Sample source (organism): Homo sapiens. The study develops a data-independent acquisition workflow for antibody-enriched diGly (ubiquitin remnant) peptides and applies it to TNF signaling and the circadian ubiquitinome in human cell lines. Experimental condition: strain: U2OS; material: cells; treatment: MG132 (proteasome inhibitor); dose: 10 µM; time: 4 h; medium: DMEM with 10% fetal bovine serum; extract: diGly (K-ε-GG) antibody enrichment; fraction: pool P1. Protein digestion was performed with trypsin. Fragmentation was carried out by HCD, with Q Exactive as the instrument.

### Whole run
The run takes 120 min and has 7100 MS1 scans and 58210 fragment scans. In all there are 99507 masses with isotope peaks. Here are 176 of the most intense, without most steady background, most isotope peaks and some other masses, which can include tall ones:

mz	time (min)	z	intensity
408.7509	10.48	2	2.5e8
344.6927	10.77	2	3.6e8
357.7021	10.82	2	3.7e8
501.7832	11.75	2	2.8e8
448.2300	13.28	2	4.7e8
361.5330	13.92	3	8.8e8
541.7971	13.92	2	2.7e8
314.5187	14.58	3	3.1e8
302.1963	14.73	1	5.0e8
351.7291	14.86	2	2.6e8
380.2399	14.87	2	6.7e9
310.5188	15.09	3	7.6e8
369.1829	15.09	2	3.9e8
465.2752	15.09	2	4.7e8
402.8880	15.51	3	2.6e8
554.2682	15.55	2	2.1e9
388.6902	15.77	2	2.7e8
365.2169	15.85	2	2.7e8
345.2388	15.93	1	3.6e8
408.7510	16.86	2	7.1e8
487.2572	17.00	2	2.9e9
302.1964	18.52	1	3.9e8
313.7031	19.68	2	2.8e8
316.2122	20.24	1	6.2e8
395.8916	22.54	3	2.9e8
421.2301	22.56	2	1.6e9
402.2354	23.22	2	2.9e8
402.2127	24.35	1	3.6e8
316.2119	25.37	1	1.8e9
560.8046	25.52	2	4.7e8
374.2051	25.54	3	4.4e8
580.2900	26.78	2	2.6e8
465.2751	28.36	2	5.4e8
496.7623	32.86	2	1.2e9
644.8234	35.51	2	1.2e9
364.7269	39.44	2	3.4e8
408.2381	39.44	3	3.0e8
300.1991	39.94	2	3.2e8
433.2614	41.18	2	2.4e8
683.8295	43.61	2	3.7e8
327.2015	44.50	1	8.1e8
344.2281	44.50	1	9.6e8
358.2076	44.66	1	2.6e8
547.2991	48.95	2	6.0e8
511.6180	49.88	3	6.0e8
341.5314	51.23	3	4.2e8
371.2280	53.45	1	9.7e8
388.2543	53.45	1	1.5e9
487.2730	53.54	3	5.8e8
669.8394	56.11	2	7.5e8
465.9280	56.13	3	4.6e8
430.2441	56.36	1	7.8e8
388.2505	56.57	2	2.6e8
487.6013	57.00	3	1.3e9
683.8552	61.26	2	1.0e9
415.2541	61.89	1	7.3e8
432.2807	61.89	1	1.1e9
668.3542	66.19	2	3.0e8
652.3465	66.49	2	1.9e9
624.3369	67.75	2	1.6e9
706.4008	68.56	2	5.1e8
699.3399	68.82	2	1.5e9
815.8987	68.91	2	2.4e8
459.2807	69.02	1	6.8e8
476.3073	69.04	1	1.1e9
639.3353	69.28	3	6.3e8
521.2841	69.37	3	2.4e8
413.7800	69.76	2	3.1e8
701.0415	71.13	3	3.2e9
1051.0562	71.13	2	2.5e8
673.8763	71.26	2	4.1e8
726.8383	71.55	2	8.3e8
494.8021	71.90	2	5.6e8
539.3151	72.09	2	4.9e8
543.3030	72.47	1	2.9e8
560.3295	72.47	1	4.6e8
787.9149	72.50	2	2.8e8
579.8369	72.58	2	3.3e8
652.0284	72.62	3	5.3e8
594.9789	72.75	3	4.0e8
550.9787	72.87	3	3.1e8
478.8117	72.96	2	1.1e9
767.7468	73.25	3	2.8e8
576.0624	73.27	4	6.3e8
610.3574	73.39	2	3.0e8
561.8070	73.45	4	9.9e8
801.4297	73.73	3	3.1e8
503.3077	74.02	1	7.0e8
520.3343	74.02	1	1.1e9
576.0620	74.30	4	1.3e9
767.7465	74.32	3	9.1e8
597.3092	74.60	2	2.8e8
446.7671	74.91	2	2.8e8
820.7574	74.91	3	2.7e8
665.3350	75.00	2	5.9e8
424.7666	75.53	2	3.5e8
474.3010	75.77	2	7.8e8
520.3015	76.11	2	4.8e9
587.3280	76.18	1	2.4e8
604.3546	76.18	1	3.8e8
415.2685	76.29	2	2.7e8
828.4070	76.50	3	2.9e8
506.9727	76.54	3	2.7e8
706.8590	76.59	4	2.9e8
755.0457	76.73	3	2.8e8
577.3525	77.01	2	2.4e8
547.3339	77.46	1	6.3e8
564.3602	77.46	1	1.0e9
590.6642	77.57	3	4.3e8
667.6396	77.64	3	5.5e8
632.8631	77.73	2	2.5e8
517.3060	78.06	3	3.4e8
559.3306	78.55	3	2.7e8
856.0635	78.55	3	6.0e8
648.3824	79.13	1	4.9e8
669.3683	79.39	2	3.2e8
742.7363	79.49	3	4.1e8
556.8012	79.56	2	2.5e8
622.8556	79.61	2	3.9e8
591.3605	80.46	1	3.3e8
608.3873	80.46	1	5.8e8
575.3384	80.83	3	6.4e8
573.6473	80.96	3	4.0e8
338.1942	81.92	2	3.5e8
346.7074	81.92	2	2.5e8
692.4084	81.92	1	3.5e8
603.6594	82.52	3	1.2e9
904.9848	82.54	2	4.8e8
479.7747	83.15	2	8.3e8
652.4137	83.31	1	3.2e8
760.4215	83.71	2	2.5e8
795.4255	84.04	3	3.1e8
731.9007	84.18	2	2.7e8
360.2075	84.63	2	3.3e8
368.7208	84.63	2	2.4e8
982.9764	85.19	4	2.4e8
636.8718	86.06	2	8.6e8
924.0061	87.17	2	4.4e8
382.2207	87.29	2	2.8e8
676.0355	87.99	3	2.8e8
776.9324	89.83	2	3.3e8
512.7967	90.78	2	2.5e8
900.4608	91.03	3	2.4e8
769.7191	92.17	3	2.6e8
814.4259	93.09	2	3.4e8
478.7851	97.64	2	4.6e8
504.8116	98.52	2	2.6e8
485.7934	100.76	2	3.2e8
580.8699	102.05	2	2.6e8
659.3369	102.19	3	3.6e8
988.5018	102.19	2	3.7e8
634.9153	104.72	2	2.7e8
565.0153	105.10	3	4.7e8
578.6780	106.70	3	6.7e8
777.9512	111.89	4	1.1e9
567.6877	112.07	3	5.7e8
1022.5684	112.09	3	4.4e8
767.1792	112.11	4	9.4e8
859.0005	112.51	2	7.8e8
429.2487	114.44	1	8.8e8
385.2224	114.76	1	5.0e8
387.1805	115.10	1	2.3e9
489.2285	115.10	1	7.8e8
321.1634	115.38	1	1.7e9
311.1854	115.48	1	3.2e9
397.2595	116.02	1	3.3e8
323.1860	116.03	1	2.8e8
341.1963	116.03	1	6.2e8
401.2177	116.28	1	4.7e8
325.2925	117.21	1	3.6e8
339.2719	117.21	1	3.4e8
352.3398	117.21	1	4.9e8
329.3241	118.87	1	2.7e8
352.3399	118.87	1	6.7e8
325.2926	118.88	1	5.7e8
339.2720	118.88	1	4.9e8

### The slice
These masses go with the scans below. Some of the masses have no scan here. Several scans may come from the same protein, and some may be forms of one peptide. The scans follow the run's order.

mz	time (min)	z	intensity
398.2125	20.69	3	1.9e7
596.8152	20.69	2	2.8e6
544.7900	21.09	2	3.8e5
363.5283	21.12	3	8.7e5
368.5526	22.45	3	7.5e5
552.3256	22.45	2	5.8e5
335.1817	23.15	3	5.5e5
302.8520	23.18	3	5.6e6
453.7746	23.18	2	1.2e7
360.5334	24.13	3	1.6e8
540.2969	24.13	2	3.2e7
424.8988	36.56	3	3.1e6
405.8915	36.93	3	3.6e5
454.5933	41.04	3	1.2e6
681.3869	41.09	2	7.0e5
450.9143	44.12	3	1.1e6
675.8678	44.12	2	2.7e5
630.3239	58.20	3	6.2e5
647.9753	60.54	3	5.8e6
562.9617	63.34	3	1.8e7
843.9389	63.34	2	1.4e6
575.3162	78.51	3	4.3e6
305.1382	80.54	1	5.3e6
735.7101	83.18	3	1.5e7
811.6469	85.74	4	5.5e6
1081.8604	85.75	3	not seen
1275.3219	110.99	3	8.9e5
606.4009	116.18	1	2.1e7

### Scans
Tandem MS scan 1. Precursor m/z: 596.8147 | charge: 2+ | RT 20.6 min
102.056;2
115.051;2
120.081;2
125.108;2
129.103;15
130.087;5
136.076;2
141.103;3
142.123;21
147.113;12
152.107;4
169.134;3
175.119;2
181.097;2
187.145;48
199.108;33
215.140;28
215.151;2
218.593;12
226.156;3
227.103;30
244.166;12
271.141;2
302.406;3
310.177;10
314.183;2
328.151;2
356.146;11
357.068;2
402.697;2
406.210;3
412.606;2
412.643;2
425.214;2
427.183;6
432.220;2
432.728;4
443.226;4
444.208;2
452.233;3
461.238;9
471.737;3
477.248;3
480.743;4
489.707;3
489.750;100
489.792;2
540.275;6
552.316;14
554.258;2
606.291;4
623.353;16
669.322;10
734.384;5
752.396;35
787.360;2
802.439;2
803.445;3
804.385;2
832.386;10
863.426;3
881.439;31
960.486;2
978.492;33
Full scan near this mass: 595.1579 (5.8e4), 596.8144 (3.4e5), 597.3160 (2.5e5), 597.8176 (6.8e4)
Sequence: ITPEEAK(+114.04)YK
Reliability: near certain
Protein: Small ribosomal subunit protein eS4, X isoform (RPS4X, P62701)
Peak labels: 102.056 = E immonium, 129.103 = y1-H2O, 130.087 = y1-NH3, 136.076 = Y immonium, 147.113 = y1, 181.097 = TP-H2O internal, 187.145 = a2, 199.108 = TP internal, 215.140 = b2, 227.103 = PE internal, 310.177 = y2, 314.183 = AK(+114.04) internal, 328.151 = TPE internal, 356.146 = PEE internal, 406.210 = K(+114.04)Y internal, 425.214 = EAK(+114.04)-H2O internal, 427.183 = PEEA internal, 432.220 = y6-H2O 2+, 443.226 = EAK(+114.04) internal, 477.248 = AK(+114.04)Y internal, 480.743 = y7-H2O 2+, 489.750 = y7 2+, 540.275 = y8 2+, 552.316 = y3, 606.291 = EAK(+114.04)Y internal, 623.353 = y4, 669.322 = PEEAK(+114.04) internal, 734.384 = y5-H2O, 752.396 = y5, 832.386 = PEEAK(+114.04)Y internal, 863.426 = y6-H2O, 881.439 = y6, 960.486 = y7-H2O, 978.492 = y7

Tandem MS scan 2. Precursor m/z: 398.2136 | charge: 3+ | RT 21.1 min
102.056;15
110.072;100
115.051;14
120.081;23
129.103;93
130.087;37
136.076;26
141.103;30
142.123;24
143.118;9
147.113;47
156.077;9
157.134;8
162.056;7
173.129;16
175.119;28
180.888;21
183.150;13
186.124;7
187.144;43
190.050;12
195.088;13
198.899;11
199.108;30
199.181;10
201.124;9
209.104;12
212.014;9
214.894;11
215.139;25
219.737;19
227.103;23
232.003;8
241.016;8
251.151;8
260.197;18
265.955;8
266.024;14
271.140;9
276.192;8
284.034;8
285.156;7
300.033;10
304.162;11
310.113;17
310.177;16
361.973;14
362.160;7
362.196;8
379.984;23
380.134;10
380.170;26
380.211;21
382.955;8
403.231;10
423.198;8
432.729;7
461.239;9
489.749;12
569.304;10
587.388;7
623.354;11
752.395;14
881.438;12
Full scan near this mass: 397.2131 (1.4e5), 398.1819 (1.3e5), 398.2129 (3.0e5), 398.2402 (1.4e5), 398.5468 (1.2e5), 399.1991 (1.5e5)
Same neutral mass as scan 1, in a different charge state and at about the same time. Recurring here: that scan's b2, y1, y2, y4, y5, y6 and y7 2+.
Sequence: ITPEEAK(+114.04)YK
Reliability: near certain
Protein: Small ribosomal subunit protein eS4, X isoform (RPS4X, P62701)
Peak labels: 102.056 = E immonium, 129.103 = y1-H2O, 130.087 = y1-NH3, 136.076 = Y immonium, 147.113 = y1, 187.144 = a2, 215.139 = b2, 310.177 = y2, 489.749 = y7 2+, 623.354 = y4, 752.395 = y5, 881.438 = y6

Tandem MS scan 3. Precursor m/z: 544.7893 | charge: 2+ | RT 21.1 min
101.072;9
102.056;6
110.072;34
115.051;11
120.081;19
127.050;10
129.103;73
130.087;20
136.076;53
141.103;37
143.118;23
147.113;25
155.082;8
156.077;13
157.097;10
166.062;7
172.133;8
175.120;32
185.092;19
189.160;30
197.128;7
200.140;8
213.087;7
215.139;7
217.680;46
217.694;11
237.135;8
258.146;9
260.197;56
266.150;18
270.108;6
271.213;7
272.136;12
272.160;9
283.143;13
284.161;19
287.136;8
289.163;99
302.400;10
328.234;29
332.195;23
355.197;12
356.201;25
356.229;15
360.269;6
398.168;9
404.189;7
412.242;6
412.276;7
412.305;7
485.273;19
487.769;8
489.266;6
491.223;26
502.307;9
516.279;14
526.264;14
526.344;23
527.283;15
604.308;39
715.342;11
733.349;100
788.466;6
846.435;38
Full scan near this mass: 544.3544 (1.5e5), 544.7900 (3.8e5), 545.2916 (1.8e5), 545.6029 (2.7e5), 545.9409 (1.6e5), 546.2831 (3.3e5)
Sequence: K(+114.04)LELSDNR
Reliability: near certain
Protein: Acidic leucine-rich nuclear phosphoprotein 32 family member A (ANP32A, P39687)
Peak labels: 102.056 = E immonium, 175.120 = y1, 272.136 = y2-NH3, 289.163 = y2, 328.234 = a2, 356.229 = b2, 404.189 = y3, 485.273 = b3, 491.223 = y4, 604.308 = y5, 715.342 = y6-H2O, 733.349 = y6, 846.435 = y7

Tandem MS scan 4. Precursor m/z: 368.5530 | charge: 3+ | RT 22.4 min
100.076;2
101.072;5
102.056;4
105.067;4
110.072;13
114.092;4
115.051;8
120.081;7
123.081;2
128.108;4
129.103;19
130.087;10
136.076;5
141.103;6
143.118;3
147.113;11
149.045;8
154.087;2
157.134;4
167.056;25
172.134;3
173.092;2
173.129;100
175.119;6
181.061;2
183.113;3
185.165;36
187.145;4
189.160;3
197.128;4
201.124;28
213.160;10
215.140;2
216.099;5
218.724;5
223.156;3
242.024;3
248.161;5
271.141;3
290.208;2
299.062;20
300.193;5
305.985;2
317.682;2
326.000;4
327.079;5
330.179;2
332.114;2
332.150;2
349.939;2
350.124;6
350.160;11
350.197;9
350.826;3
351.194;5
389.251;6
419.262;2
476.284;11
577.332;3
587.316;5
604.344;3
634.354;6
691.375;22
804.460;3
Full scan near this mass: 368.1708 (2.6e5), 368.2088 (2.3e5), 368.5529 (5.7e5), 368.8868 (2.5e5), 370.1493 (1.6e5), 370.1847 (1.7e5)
Sequence: SLVLSQSK(+114.04)K
Reliability: near certain
Protein: Semaphorin-4C (SEMA4C, Q9C0C4)
Peak labels: 101.072 = Q immonium, 129.103 = y1-H2O, 130.087 = y1-NH3, 147.113 = y1, 173.129 = a2, 183.113 = b2-H2O, 201.124 = b2, 300.193 = b3, 389.251 = y2, 476.284 = y3, 587.316 = y4-NH3, 604.344 = y4, 691.375 = y5, 804.460 = y6

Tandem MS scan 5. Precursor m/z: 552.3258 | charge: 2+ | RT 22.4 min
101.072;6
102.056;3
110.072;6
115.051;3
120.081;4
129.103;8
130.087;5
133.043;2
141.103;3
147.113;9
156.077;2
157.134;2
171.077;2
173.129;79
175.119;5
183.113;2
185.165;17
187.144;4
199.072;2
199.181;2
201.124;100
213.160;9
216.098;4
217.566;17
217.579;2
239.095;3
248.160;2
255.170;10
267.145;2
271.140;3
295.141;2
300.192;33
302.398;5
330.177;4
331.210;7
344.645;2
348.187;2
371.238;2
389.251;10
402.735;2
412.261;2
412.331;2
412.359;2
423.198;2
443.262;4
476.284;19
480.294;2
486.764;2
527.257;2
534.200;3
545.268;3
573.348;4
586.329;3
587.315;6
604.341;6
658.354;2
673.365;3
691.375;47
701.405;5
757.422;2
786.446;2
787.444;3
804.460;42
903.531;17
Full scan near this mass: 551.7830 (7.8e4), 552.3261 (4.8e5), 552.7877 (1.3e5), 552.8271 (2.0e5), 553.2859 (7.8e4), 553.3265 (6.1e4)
The same neutral mass as scan 4, in a different charge state and at about the same time. Shared peaks include that scan's b2, b3, y1, y2, y3, y4, y5 and y6.
Sequence: SLVLSQSK(+114.04)K
Reliability: near certain
Protein: Semaphorin-4C (SEMA4C, Q9C0C4)
Peak labels: 101.072 = Q immonium, 129.103 = y1-H2O, 130.087 = y1-NH3, 147.113 = y1, 173.129 = a2, 183.113 = b2-H2O, 185.165 = LV-CO internal, 201.124 = b2, 213.160 = LV internal, 216.098 = SQ internal, 300.192 = b3, 330.177 = SK(+114.04) internal, 371.238 = y2-H2O, 389.251 = y2, 402.735 = y6 2+, 443.262 = y7-H2O 2+, 476.284 = y3, 545.268 = SQSK(+114.04) internal, 586.329 = y4-H2O, 587.315 = y4-NH3, 604.341 = y4, 673.365 = y5-H2O, 691.375 = y5, 786.446 = y6-H2O, 804.460 = y6, 903.531 = y7

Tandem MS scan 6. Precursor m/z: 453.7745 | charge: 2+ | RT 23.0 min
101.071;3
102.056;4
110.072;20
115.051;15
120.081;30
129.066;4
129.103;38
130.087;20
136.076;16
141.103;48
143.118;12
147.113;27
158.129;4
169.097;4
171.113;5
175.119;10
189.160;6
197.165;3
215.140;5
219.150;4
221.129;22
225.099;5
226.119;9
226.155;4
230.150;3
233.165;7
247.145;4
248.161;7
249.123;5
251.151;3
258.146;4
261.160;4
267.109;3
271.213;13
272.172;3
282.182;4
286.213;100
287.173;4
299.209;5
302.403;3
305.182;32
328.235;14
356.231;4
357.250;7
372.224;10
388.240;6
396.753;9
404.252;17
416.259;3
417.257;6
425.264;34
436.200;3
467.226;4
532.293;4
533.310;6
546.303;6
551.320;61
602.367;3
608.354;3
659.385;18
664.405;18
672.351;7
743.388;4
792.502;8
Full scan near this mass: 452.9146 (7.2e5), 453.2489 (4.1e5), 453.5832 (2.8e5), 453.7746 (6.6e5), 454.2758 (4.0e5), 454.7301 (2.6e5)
Sequence: K(+114.04)IFVGTK
Reliability: near certain
Protein: Small ribosomal subunit protein eS4, X isoform (RPS4X, P62701)
Peak labels: 120.081 = F immonium, 129.103 = y1-H2O, 130.087 = y1-NH3, 147.113 = y1, 230.150 = y2-H2O, 248.161 = y2, 258.146 = VGT internal, 287.173 = y3-H2O, 305.182 = y3, 328.235 = a2, 356.231 = b2, 404.252 = y4, 533.310 = y5-H2O, 551.320 = y5, 602.367 = b4, 659.385 = b5, 664.405 = y6

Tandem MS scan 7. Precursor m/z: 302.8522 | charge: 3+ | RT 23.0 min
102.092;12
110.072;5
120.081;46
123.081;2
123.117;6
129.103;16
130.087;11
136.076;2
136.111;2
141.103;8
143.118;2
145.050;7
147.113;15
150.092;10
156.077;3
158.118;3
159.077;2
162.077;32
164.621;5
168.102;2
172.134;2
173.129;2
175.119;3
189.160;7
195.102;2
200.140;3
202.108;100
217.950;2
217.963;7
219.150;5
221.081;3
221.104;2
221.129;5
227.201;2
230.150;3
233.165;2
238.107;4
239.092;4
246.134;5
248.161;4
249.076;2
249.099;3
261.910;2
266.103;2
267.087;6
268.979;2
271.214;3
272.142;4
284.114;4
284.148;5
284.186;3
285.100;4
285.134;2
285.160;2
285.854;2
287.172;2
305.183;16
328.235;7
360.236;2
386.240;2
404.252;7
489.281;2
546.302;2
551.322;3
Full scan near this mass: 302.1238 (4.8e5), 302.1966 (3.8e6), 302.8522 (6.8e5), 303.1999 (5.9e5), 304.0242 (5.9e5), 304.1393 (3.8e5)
Same neutral mass as scan 6, at another charge and at about the same time. Recurring here: that scan's y1, y2, y3, y4 and y5.
Sequence: K(+114.04)IFVGTK
Reliability: near certain
Protein: Small ribosomal subunit protein eS4, X isoform (RPS4X, P62701)
Peak labels: 120.081 = F immonium, 129.103 = y1-H2O, 130.087 = y1-NH3, 147.113 = y1, 230.150 = y2-H2O, 248.161 = y2, 287.172 = y3-H2O, 305.183 = y3, 328.235 = a2, 386.240 = y4-H2O, 404.252 = y4, 551.322 = y5

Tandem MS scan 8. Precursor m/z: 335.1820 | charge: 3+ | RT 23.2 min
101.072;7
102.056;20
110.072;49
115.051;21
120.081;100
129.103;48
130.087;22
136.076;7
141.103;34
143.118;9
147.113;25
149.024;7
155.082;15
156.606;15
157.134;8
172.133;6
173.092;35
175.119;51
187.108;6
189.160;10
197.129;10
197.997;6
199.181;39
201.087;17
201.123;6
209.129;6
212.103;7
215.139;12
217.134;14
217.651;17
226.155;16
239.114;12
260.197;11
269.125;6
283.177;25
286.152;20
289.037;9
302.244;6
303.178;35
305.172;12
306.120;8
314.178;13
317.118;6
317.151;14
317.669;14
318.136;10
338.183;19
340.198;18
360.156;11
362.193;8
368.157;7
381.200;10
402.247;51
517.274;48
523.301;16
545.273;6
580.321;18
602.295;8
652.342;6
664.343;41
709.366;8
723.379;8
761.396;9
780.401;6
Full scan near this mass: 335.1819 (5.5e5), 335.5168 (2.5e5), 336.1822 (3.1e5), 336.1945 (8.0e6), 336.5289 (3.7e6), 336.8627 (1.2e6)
Sequence: K(+114.04)PFDVQR
Reliability: near certain
Protein: Nuclear receptor subfamily 2 group C member 2 (NR2C2, P49116)
Peak labels: 101.072 = Q immonium, 120.081 = F immonium, 175.119 = y1, 286.152 = y2-NH3, 303.178 = y2, 340.198 = b2, 360.156 = PFD internal, 381.200 = y6 2+, 402.247 = y3, 517.274 = y4, 602.295 = b4, 664.343 = y5, 761.396 = y6

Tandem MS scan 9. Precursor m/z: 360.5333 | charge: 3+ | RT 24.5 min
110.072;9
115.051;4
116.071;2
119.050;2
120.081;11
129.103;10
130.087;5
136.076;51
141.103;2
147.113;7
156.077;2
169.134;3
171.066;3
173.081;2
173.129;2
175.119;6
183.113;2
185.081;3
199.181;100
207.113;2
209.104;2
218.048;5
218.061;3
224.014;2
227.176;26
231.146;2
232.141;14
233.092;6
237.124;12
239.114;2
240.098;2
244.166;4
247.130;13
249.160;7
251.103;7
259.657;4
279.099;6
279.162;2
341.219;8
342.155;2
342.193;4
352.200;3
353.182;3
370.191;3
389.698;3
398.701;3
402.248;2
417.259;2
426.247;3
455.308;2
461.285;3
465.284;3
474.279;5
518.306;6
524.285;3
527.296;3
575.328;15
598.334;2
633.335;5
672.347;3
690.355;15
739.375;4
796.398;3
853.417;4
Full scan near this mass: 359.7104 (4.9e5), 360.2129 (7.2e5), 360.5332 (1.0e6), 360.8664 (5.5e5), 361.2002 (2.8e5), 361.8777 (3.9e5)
Sequence: LIYDTK(+114.04)GR
Reliability: near certain
Protein: Small ribosomal subunit protein eS4, X isoform (RPS4X, P62701)
Peak labels: 136.076 = Y immonium, 175.119 = y1, 199.181 = a2, 227.176 = b2, 232.141 = y2, 251.103 = YD-CO internal, 279.099 = YD internal, 279.162 = y4-H2O 2+, 474.279 = y3, 575.328 = y4, 672.347 = y5-H2O, 690.355 = y5, 853.417 = y6

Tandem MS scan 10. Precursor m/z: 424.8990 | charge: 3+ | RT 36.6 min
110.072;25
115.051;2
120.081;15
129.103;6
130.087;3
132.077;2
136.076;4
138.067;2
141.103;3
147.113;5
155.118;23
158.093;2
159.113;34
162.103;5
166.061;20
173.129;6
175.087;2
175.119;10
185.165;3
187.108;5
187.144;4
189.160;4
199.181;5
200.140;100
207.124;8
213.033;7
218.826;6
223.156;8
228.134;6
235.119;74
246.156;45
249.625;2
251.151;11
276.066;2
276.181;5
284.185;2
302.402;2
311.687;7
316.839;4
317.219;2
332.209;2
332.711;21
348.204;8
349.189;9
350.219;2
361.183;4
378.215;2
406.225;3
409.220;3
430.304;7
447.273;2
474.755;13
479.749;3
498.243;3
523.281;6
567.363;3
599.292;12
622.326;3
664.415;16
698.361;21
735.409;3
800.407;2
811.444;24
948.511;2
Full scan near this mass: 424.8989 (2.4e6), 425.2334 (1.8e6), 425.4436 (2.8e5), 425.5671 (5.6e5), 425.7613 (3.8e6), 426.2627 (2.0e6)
Sequence: (+57.02)-GIPHLVTHDAR
Reliability: likely
Protein: Small ribosomal subunit protein eS4, X isoform (RPS4X, P62701) (or a close relative), if the peptide is right
Peak labels: 110.072 = H immonium, 115.051 = b1, 158.093 = y1-NH3, 175.119 = y1, 200.140 = a2, 207.124 = PH-CO internal, 223.156 = HL-CO internal, 228.134 = b2, 235.119 = PH internal, 246.156 = y2, 249.625 = y4 2+, 251.151 = HL internal, 316.839 = y8 3+, 348.204 = IPH internal, 349.189 = y9 3+, 350.219 = HLV internal, 361.183 = y3, 406.225 = y7 2+, 447.273 = PHLV internal, 474.755 = y8 2+, 498.243 = y4, 523.281 = y9 2+, 599.292 = y5, 698.361 = y6, 811.444 = y7, 948.511 = y8

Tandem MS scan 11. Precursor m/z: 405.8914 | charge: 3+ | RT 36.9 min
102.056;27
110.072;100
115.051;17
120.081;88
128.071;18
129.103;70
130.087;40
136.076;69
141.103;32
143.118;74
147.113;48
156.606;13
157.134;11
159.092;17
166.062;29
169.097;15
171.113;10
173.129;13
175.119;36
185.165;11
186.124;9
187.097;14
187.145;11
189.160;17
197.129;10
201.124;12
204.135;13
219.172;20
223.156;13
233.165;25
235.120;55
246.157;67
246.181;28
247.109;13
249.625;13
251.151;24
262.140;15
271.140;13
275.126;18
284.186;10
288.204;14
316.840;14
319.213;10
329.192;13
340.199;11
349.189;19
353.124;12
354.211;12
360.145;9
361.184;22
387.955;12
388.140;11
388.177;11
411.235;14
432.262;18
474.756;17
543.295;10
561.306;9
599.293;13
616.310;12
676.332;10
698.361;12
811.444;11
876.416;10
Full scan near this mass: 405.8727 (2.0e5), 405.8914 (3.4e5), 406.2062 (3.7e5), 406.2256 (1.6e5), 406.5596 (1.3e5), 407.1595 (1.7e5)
Sequence: GIPHLVTHDAR
Reliability: near certain
Protein: Small ribosomal subunit protein eS4, X isoform (RPS4X, P62701) (or a close relative)
Peak labels: 110.072 = H immonium, 143.118 = a2, 171.113 = b2, 175.119 = y1, 246.157 = y2, 249.625 = y4 2+, 316.840 = y8 3+, 349.189 = y9 3+, 361.184 = y3, 474.756 = y8 2+, 599.293 = y5, 698.361 = y6, 811.444 = y7

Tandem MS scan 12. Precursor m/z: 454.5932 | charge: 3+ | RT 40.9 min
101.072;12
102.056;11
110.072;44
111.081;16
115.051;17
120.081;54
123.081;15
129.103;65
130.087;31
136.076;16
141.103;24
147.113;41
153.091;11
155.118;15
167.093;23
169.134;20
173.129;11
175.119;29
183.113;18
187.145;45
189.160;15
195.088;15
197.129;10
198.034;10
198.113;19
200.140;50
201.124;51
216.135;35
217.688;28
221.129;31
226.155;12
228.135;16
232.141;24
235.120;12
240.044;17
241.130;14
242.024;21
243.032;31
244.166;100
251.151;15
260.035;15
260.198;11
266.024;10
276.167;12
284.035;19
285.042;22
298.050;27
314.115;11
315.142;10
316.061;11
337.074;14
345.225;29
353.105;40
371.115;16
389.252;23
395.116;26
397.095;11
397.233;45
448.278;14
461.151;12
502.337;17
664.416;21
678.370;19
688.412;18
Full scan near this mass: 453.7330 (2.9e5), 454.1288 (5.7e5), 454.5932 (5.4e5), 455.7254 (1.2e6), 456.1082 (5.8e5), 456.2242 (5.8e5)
Sequence: NLTIK(+114.04)TESTLK
Reliability: very likely
Protein: Fatty acid-binding protein 5 (FABP5, Q01469) (or a close relative)
Peak labels: 102.056 = E immonium, 129.103 = y1-H2O, 130.087 = y1-NH3, 147.113 = y1, 200.140 = a2, 228.135 = b2, 260.198 = y2, 448.278 = y4, 678.370 = y6

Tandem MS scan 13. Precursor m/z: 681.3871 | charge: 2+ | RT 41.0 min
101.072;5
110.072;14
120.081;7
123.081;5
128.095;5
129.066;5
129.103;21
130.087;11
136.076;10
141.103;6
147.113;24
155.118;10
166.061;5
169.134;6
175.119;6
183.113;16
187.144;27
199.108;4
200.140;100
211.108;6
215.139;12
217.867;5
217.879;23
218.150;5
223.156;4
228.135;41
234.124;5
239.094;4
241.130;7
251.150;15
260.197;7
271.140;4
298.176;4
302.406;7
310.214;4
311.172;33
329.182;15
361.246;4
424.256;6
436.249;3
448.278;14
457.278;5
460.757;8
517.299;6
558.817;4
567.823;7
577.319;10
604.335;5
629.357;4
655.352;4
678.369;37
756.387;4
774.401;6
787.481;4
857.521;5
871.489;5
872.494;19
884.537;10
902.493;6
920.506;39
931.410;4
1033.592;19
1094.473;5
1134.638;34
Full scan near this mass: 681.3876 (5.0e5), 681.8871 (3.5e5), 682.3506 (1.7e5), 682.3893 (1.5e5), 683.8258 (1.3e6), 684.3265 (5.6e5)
Same neutral mass as scan 12, at another charge and at about the same time. Recurring here: scan 12's b2, y1, y2, y4 and y6.
Sequence: NLTIK(+114.04)TESTLK
Reliability: near certain
Protein: Fatty acid-binding protein 5 (FABP5, Q01469) (or a close relative)
Peak labels: 129.103 = y1-H2O, 130.087 = y1-NH3, 147.113 = y1, 187.144 = LT-CO internal, 200.140 = a2, 211.108 = b2-NH3, 215.139 = LT internal, 228.135 = b2, 260.197 = y2, 311.172 = b3-H2O, 329.182 = b3, 361.246 = y3, 424.256 = b4-H2O, 448.278 = y4, 457.278 = TIK(+114.04) internal, 460.757 = y7 2+, 517.299 = y8 2+, 558.817 = y9-H2O 2+, 567.823 = y9 2+, 577.319 = y5, 678.369 = y6, 902.493 = y7-H2O, 920.506 = y7, 1033.592 = y8, 1134.638 = y9

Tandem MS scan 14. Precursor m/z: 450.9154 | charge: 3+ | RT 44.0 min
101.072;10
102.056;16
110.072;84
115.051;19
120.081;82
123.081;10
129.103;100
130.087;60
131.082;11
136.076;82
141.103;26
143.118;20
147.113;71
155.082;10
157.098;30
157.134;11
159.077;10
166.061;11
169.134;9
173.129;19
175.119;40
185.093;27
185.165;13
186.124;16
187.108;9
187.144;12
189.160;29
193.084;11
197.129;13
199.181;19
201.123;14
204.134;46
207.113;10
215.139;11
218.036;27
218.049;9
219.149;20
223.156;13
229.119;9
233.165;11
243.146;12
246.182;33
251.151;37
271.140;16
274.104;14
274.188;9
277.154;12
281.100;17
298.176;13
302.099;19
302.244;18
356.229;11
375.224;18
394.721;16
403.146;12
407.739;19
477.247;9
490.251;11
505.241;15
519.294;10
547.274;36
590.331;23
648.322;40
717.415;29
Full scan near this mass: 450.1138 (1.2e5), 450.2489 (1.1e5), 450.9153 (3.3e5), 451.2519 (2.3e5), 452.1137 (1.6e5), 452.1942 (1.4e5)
Sequence: LK(+114.04)YALTGDEVK
Reliability: near certain
Protein: Small ribosomal subunit protein eS4, X isoform (RPS4X, P62701) (or a close relative)
Peak labels: 102.056 = E immonium, 129.103 = y1-H2O, 130.087 = y1-NH3, 136.076 = Y immonium, 147.113 = y1, 246.182 = y2, 274.104 = TGD internal, 302.099 = GDE internal, 356.229 = b2, 375.224 = y3, 403.146 = TGDE internal, 477.247 = K(+114.04)YA internal, 490.251 = y4, 519.294 = b3, 547.274 = y5, 590.331 = b4, 648.322 = y6

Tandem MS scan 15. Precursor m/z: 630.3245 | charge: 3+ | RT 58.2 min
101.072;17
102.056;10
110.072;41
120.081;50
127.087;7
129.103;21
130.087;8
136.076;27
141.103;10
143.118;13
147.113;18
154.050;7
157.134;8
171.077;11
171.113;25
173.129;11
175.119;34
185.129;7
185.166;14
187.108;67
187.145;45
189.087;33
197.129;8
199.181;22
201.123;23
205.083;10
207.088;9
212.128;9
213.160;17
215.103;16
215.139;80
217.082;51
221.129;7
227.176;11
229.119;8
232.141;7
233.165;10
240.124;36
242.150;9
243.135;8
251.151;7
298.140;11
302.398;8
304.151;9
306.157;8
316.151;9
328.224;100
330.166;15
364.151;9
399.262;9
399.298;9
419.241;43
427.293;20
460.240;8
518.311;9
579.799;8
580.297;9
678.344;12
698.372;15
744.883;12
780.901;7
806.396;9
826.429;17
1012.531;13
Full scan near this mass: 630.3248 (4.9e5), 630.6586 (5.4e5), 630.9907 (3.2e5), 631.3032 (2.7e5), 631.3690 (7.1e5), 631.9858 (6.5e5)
Sequence: SELATFDLSVQGSHK(+114.04)R
Reliability: very likely
Protein: Synergin gamma (SYNRG, Q9UMZ2)
Peak labels: 101.072 = Q immonium, 102.056 = E immonium, 110.072 = H immonium, 120.081 = F immonium, 175.119 = y1, 189.087 = a2, 217.082 = b2, 298.140 = DLS-H2O internal, 316.151 = DLS internal, 330.166 = b3, 364.151 = TFD internal, 698.372 = y5, 744.883 = y12 2+, 826.429 = y6, 1012.531 = y8

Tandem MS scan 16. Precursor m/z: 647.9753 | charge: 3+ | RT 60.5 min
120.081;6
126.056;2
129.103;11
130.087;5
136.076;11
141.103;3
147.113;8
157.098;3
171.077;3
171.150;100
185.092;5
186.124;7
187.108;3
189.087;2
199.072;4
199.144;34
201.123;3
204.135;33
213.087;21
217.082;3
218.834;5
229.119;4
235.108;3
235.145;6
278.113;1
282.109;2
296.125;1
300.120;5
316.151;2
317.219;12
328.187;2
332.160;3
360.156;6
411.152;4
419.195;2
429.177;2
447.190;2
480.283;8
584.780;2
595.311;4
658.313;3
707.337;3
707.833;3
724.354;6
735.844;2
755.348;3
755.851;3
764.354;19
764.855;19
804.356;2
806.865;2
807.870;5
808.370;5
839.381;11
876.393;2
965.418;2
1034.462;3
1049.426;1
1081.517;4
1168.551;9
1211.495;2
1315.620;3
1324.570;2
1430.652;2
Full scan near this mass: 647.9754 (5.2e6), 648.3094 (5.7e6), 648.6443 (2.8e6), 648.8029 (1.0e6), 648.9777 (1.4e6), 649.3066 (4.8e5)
Sequence: VVESPDFSK(+114.04)DEDYLGK
Reliability: near certain
Protein: SEC23-interacting protein (SEC23IP, Q9Y6Y8)
Peak labels: 120.081 = F immonium, 129.103 = y1-H2O, 130.087 = y1-NH3, 136.076 = Y immonium, 147.113 = y1, 157.098 = SP-CO internal, 171.150 = a2, 185.092 = SP internal, 186.124 = y2-H2O, 187.108 = y2-NH3, 189.087 = ES-CO internal, 199.072 = ES-H2O internal, 199.144 = b2, 201.123 = VE-CO internal, 204.135 = y2, 213.087 = PD internal, 217.082 = ES internal, 229.119 = VE internal, 235.108 = FS internal, 282.109 = SPD-H2O internal, 300.120 = SPD internal, 316.151 = VES internal, 317.219 = y3, 328.187 = b3, 360.156 = PDF internal, 447.190 = SPDF internal, 480.283 = y4, 584.780 = y9 2+, 595.311 = y5, 658.313 = y10 2+, 724.354 = y6, 755.348 = y12-H2O 2+, 755.851 = y12-H2O 2+ M+1, 764.354 = y12 2+, 764.855 = y12 2+ M+1, 804.356 = b13-H2O 2+, 807.870 = y13 2+, 808.370 = y13 2+ M+1, 839.381 = y7, 1081.517 = y8, 1168.551 = y9, 1315.620 = y10, 1430.652 = y11

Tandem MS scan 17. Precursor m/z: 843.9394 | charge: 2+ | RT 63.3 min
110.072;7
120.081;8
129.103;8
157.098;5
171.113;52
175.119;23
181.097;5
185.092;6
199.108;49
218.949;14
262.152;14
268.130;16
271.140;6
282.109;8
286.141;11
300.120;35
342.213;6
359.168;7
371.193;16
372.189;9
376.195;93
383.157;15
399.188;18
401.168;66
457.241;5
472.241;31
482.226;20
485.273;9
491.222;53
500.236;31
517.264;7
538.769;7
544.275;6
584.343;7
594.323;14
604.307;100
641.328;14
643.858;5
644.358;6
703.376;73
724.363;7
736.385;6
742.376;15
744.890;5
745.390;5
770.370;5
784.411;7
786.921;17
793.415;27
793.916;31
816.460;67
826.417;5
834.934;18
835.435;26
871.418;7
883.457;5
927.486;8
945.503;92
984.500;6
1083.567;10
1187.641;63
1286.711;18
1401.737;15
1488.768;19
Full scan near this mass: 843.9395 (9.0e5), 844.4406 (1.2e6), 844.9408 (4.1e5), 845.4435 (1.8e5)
Sequence: TPSDVK(+114.04)ELVLDNSR
Reliability: near certain
Protein: Acidic leucine-rich nuclear phosphoprotein 32 family member A (ANP32A, P39687)
Peak labels: 157.098 = PS-CO internal, 171.113 = a2, 175.119 = y1, 181.097 = b2-H2O, 185.092 = PS internal, 199.108 = b2, 262.152 = y2, 268.130 = b3-H2O, 282.109 = PSD-H2O internal, 286.141 = b3, 300.120 = PSD internal, 342.213 = VK(+114.04) internal, 359.168 = y3-NH3, 372.189 = K(+114.04)E internal, 376.195 = y3, 383.157 = b4-H2O, 399.188 = PSDV internal, 401.168 = b4, 457.241 = DVK(+114.04) internal, 472.241 = a5, 482.226 = b5-H2O, 485.273 = K(+114.04)EL internal, 491.222 = y4, 500.236 = b5, 544.275 = SDVK(+114.04) internal, 584.343 = VK(+114.04)EL internal, 594.323 = y9 2+, 604.307 = y5, 641.328 = PSDVK(+114.04) internal, 643.858 = y10 2+, 644.358 = y10 2+ M+1, 703.376 = y6, 724.363 = b6-H2O, 742.376 = b6, 744.890 = y12 2+, 745.390 = y12 2+ M+1, 770.370 = PSDVK(+114.04)E internal, 784.411 = y13-H2O 2+, 793.415 = y13 2+, 793.916 = y13 2+ M+1, 816.460 = y7, 834.934 = p-H2O 2+, 835.435 = p-H2O 2+ M+1, 871.418 = b7, 927.486 = y8-H2O, 945.503 = y8, 984.500 = b8, 1083.567 = b9, 1187.641 = y9, 1286.711 = y10, 1401.737 = y11, 1488.768 = y12

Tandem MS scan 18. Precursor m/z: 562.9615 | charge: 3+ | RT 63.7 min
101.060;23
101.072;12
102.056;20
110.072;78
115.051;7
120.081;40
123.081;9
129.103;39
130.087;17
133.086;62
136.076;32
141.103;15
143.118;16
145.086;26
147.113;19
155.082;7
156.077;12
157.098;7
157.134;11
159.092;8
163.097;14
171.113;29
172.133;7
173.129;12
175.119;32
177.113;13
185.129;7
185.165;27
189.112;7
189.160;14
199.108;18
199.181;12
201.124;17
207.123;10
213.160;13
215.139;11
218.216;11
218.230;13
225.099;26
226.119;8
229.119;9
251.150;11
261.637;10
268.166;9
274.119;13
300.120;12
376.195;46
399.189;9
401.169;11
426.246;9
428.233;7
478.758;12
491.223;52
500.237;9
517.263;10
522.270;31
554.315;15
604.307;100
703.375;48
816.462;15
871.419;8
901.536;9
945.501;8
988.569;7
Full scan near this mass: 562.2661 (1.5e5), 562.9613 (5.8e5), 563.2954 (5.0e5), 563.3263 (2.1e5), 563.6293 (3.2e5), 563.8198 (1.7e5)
The same neutral mass as scan 17, at another charge and at about the same time. The peaks in common include scan 17's b7, y1, y3, y4, y5, y6, y7 and y8.
Sequence: TPSDVK(+114.04)ELVLDNSR
Reliability: near certain
Protein: Acidic leucine-rich nuclear phosphoprotein 32 family member A (ANP32A, P39687)
Peak labels: 102.056 = E immonium, 171.113 = a2, 175.119 = y1, 199.108 = b2, 300.120 = PSD internal, 376.195 = y3, 399.189 = PSDV internal, 401.169 = b4, 491.223 = y4, 500.237 = b5, 604.307 = y5, 703.375 = y6, 816.462 = y7, 871.419 = b7, 945.501 = y8

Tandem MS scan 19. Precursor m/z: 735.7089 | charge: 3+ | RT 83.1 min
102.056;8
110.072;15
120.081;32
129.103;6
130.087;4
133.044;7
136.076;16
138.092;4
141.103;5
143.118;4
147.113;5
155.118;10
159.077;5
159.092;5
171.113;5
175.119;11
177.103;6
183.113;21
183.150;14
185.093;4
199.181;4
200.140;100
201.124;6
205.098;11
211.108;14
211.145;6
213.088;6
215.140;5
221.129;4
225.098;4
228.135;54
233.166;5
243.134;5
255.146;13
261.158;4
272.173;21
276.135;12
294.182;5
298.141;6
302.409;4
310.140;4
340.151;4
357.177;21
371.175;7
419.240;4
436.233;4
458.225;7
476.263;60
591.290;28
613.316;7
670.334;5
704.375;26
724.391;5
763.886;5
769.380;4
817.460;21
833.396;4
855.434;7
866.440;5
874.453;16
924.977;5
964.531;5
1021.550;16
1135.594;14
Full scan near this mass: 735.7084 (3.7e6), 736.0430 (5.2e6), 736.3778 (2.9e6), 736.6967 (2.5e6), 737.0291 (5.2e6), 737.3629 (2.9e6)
Sequence: NLETPLC(+57.02)K(+114.04)NGFLLDGFPR
Reliability: near certain
Protein: Adenylate kinase 2, mitochondrial (AK2, P54819)
Peak labels: 102.056 = E immonium, 120.081 = F immonium, 133.044 = C(cam) immonium, 175.119 = y1, 177.103 = GF-CO internal, 183.150 = PL-CO internal, 200.140 = a2, 205.098 = GF internal, 211.108 = b2-NH3, 211.145 = PL internal, 215.140 = LE-CO internal, 228.135 = b2, 233.166 = FL-CO internal, 243.134 = LE internal, 255.146 = y2-NH3, 261.158 = FL internal, 272.173 = y2, 340.151 = b3-NH3, 357.177 = b3, 371.175 = PLC(+57.02) internal, 419.240 = y3, 458.225 = b4, 476.263 = y4, 591.290 = y5, 613.316 = PLC(+57.02)K(+114.04) internal, 704.375 = y6, 769.380 = y12 2+, 817.460 = y7, 874.453 = y14 2+, 924.977 = y15 2+, 964.531 = y8, 1021.550 = y9, 1135.594 = y10

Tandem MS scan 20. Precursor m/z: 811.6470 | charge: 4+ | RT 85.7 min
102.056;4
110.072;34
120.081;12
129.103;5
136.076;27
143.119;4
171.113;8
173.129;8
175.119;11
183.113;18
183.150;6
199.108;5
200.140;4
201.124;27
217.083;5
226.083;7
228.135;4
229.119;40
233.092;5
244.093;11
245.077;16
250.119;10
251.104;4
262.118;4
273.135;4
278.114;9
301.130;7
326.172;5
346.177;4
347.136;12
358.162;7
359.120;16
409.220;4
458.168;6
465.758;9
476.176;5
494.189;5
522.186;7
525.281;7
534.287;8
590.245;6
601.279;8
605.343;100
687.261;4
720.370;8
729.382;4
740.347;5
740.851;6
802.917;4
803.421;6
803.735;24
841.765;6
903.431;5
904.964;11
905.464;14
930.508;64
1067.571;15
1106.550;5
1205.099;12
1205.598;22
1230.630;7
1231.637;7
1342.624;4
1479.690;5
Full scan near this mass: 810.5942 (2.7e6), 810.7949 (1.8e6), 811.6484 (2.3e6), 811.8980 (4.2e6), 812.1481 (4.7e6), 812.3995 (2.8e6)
Sequence: IDENYSLPTC(+57.02)K(+114.04)GFFNIYHPLDPVAYR
Reliability: near certain
Protein: SEC23-interacting protein (SEC23IP, Q9Y6Y8)
Peak labels: 102.056 = E immonium, 110.072 = H immonium, 120.081 = F immonium, 136.076 = Y immonium, 143.119 = VA-CO internal, 171.113 = VA internal, 175.119 = y1, 199.108 = PT internal, 200.140 = NI-CO internal, 201.124 = a2, 217.083 = DE-CO internal, 226.083 = EN-H2O internal, 228.135 = NI internal, 229.119 = b2, 233.092 = YS-H2O internal, 244.093 = EN internal, 245.077 = DE internal, 250.119 = NY-CO internal, 251.104 = YS internal, 262.118 = FN internal, 273.135 = YH-CO internal, 278.114 = NY internal, 301.130 = YH internal, 326.172 = PLD internal, 358.162 = b3, 359.120 = DEN internal, 409.220 = y3, 465.758 = y8 2+, 494.189 = ENYS internal, 522.186 = DENY internal, 525.281 = y9-H2O 2+, 534.287 = y9 2+, 601.279 = PTC(+57.02)K(+114.04) internal, 605.343 = y5, 720.370 = y6, 729.382 = y12 2+, 802.917 = y13 2+, 803.421 = y13 2+ M+1, 803.735 = y19 3+, 904.964 = y15 2+, 905.464 = y15 2+ M+1, 930.508 = y8, 1067.571 = y9, 1205.099 = y19 2+, 1205.598 = y19 2+ M+1, 1230.630 = y10, 1231.637 = y10 M+1

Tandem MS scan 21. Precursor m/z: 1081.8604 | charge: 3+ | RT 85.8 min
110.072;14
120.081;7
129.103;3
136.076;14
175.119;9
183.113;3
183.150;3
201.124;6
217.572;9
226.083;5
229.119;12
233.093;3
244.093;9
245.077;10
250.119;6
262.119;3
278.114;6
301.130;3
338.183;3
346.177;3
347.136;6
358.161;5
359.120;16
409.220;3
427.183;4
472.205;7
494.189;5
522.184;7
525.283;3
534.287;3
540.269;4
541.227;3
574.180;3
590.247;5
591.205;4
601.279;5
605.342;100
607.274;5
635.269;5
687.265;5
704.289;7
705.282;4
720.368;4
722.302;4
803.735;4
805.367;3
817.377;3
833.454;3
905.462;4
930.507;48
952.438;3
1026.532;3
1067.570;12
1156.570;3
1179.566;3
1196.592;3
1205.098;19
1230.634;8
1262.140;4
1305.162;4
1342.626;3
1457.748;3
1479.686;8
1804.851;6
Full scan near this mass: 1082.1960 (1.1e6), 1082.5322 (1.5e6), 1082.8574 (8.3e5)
The same neutral mass as scan 20, at another charge and at about the same time. Recurring here: scan 20's y3, y5, y6, y8, y9, y9 2+, y10 and y19 2+.
Sequence: IDENYSLPTC(+57.02)K(+114.04)GFFNIYHPLDPVAYR
Reliability: near certain
Protein: SEC23-interacting protein (SEC23IP, Q9Y6Y8)
Peak labels: 110.072 = H immonium, 120.081 = F immonium, 136.076 = Y immonium, 175.119 = y1, 201.124 = a2, 226.083 = EN-H2O internal, 229.119 = b2, 244.093 = EN internal, 245.077 = DE internal, 250.119 = NY-CO internal, 262.119 = FN internal, 278.114 = NY internal, 301.130 = YH internal, 338.183 = y2, 358.161 = b3, 359.120 = DEN internal, 409.220 = y3, 472.205 = b4, 494.189 = ENYS internal, 522.184 = DENY internal, 525.283 = y9-H2O 2+, 534.287 = y9 2+, 601.279 = PTC(+57.02)K(+114.04) internal, 605.342 = y5, 607.274 = a5, 635.269 = b5, 704.289 = b6-H2O, 720.368 = y6, 722.302 = b6, 805.367 = PTC(+57.02)K(+114.04)GF internal, 817.377 = b7-H2O, 833.454 = y7, 930.507 = y8, 1067.570 = y9, 1156.570 = y18 2+, 1196.592 = y19-NH3 2+, 1205.098 = y19 2+, 1230.634 = y10, 1305.162 = y21 2+, 1457.748 = y12

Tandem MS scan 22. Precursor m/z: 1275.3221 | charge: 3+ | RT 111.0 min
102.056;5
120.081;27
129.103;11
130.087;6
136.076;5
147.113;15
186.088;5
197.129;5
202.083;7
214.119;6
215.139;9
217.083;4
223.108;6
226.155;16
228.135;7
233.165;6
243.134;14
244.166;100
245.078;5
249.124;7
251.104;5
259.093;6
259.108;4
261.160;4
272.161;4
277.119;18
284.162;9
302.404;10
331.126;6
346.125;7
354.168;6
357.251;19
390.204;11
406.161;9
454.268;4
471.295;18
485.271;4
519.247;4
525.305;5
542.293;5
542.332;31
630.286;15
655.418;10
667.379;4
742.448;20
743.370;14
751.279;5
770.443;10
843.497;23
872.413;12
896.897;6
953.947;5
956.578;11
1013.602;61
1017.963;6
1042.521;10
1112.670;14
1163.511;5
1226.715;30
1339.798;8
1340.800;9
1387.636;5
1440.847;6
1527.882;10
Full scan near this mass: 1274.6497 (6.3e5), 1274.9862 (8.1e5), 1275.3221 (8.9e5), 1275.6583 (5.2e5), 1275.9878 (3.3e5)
Sequence: SNEGK(+114.04)LEGLTDEFEELEFLSTINVGLTSIANLPK as its M+2 isotope
Reliability: near certain
Protein: Acidic leucine-rich nuclear phosphoprotein 32 family member A (ANP32A, P39687)
Peak labels: 102.056 = E immonium, 120.081 = F immonium, 129.103 = y1-H2O, 130.087 = y1-NH3, 147.113 = y1, 186.088 = AN internal, 197.129 = LT-H2O internal, 202.083 = b2, 214.119 = NV internal, 215.139 = LT internal, 217.083 = TD internal, 226.155 = y2-H2O, 228.135 = IN internal, 233.165 = FL-CO internal, 243.134 = LE internal, 244.166 = y2, 245.078 = DE internal, 249.124 = EF-CO internal, 259.093 = EE internal, 259.108 = EF-H2O internal, 261.160 = FL internal, 272.161 = GLT internal, 277.119 = EF internal, 331.126 = b3, 346.125 = TDE internal, 357.251 = y3, 390.204 = LEF internal, 406.161 = EFE internal, 454.268 = y4-NH3, 471.295 = y4, 485.271 = K(+114.04)LE internal, 519.247 = FEEL internal, 525.305 = y5-NH3, 542.293 = EGK(+114.04)L internal, 542.332 = y5, 630.286 = b5, 655.418 = y6, 742.448 = y7, 743.370 = b6, 843.497 = y8, 872.413 = b7, 896.897 = b15 2+, 956.578 = y9, 1013.602 = y10, 1017.963 = b17 2+, 1042.521 = b9, 1112.670 = y11, 1226.715 = y12, 1339.798 = y13, 1340.800 = y13 M+1, 1387.636 = b12, 1440.847 = y14, 1527.882 = y15

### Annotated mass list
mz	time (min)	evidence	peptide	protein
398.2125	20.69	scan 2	ITPEEAK(+114.04)YK	RPS4X
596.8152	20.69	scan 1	ITPEEAK(+114.04)YK	RPS4X
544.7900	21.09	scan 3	K(+114.04)LELSDNR	ANP32A
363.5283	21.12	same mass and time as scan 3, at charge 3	K(+114.04)LELSDNR	ANP32A
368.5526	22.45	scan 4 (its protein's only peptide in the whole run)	SLVLSQSK(+114.04)K	SEMA4C (rests on one peptide)
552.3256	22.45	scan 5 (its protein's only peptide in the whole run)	SLVLSQSK(+114.04)K	SEMA4C (rests on one peptide)
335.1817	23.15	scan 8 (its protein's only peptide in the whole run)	K(+114.04)PFDVQR	NR2C2 (rests on one peptide)
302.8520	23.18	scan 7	K(+114.04)IFVGTK	RPS4X
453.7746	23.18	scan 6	K(+114.04)IFVGTK	RPS4X
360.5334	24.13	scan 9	LIYDTK(+114.04)GR	RPS4X
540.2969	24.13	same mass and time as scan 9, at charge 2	LIYDTK(+114.04)GR	RPS4X
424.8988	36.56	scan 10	(+57.02)-GIPHLVTHDAR (uncertain)	RPS4X (or a close relative), if the peptide is right
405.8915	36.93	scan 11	GIPHLVTHDAR	RPS4X (or a close relative)
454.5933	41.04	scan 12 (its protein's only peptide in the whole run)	NLTIK(+114.04)TESTLK	FABP5 (or a close relative) (rests on one peptide)
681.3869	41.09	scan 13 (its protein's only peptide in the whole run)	NLTIK(+114.04)TESTLK	FABP5 (or a close relative) (rests on one peptide)
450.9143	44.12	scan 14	LK(+114.04)YALTGDEVK	RPS4X (or a close relative)
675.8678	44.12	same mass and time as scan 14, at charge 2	LK(+114.04)YALTGDEVK	RPS4X (or a close relative)
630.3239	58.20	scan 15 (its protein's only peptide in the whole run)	SELATFDLSVQGSHK(+114.04)R	SYNRG (rests on one peptide)
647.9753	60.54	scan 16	VVESPDFSK(+114.04)DEDYLGK	SEC23IP
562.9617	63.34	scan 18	TPSDVK(+114.04)ELVLDNSR	ANP32A
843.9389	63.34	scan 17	TPSDVK(+114.04)ELVLDNSR	ANP32A
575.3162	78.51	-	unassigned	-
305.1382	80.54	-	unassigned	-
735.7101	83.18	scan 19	NLETPLC(+57.02)K(+114.04)NGFLLDGFPR	AK2
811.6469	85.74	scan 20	IDENYSLPTC(+57.02)K(+114.04)GFFNIYHPLDPVAYR	SEC23IP
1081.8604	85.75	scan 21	IDENYSLPTC(+57.02)K(+114.04)GFFNIYHPLDPVAYR	SEC23IP
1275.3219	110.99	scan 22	SNEGK(+114.04)LEGLTDEFEELEFLSTINVGLTSIANLPK as its M+2 isotope	ANP32A
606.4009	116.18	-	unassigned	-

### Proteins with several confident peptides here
- Scans 1, 2, 6, 7, 9, 11 and 14: 5 peptides of Small ribosomal subunit protein eS4, X isoform (RPS4X, P62701). These scans cover residues 52-62, 101-108, 114-122 and 128-145 of its 263 residues. 2 of the peptides could also come from a close relative. Scan 10 may belong here too.
- Scans 3, 17, 18 and 22: 3 peptides of Acidic leucine-rich nuclear phosphoprotein 32 family member A (ANP32A, P39687). These scans cover residues 15-62 and 68-75 of its 249 residues.
- Scans 16, 20 and 21: 2 peptides of SEC23-interacting protein (SEC23IP, Q9Y6Y8). These scans cover residues 805-830 and 923-938 of its 1000 residues.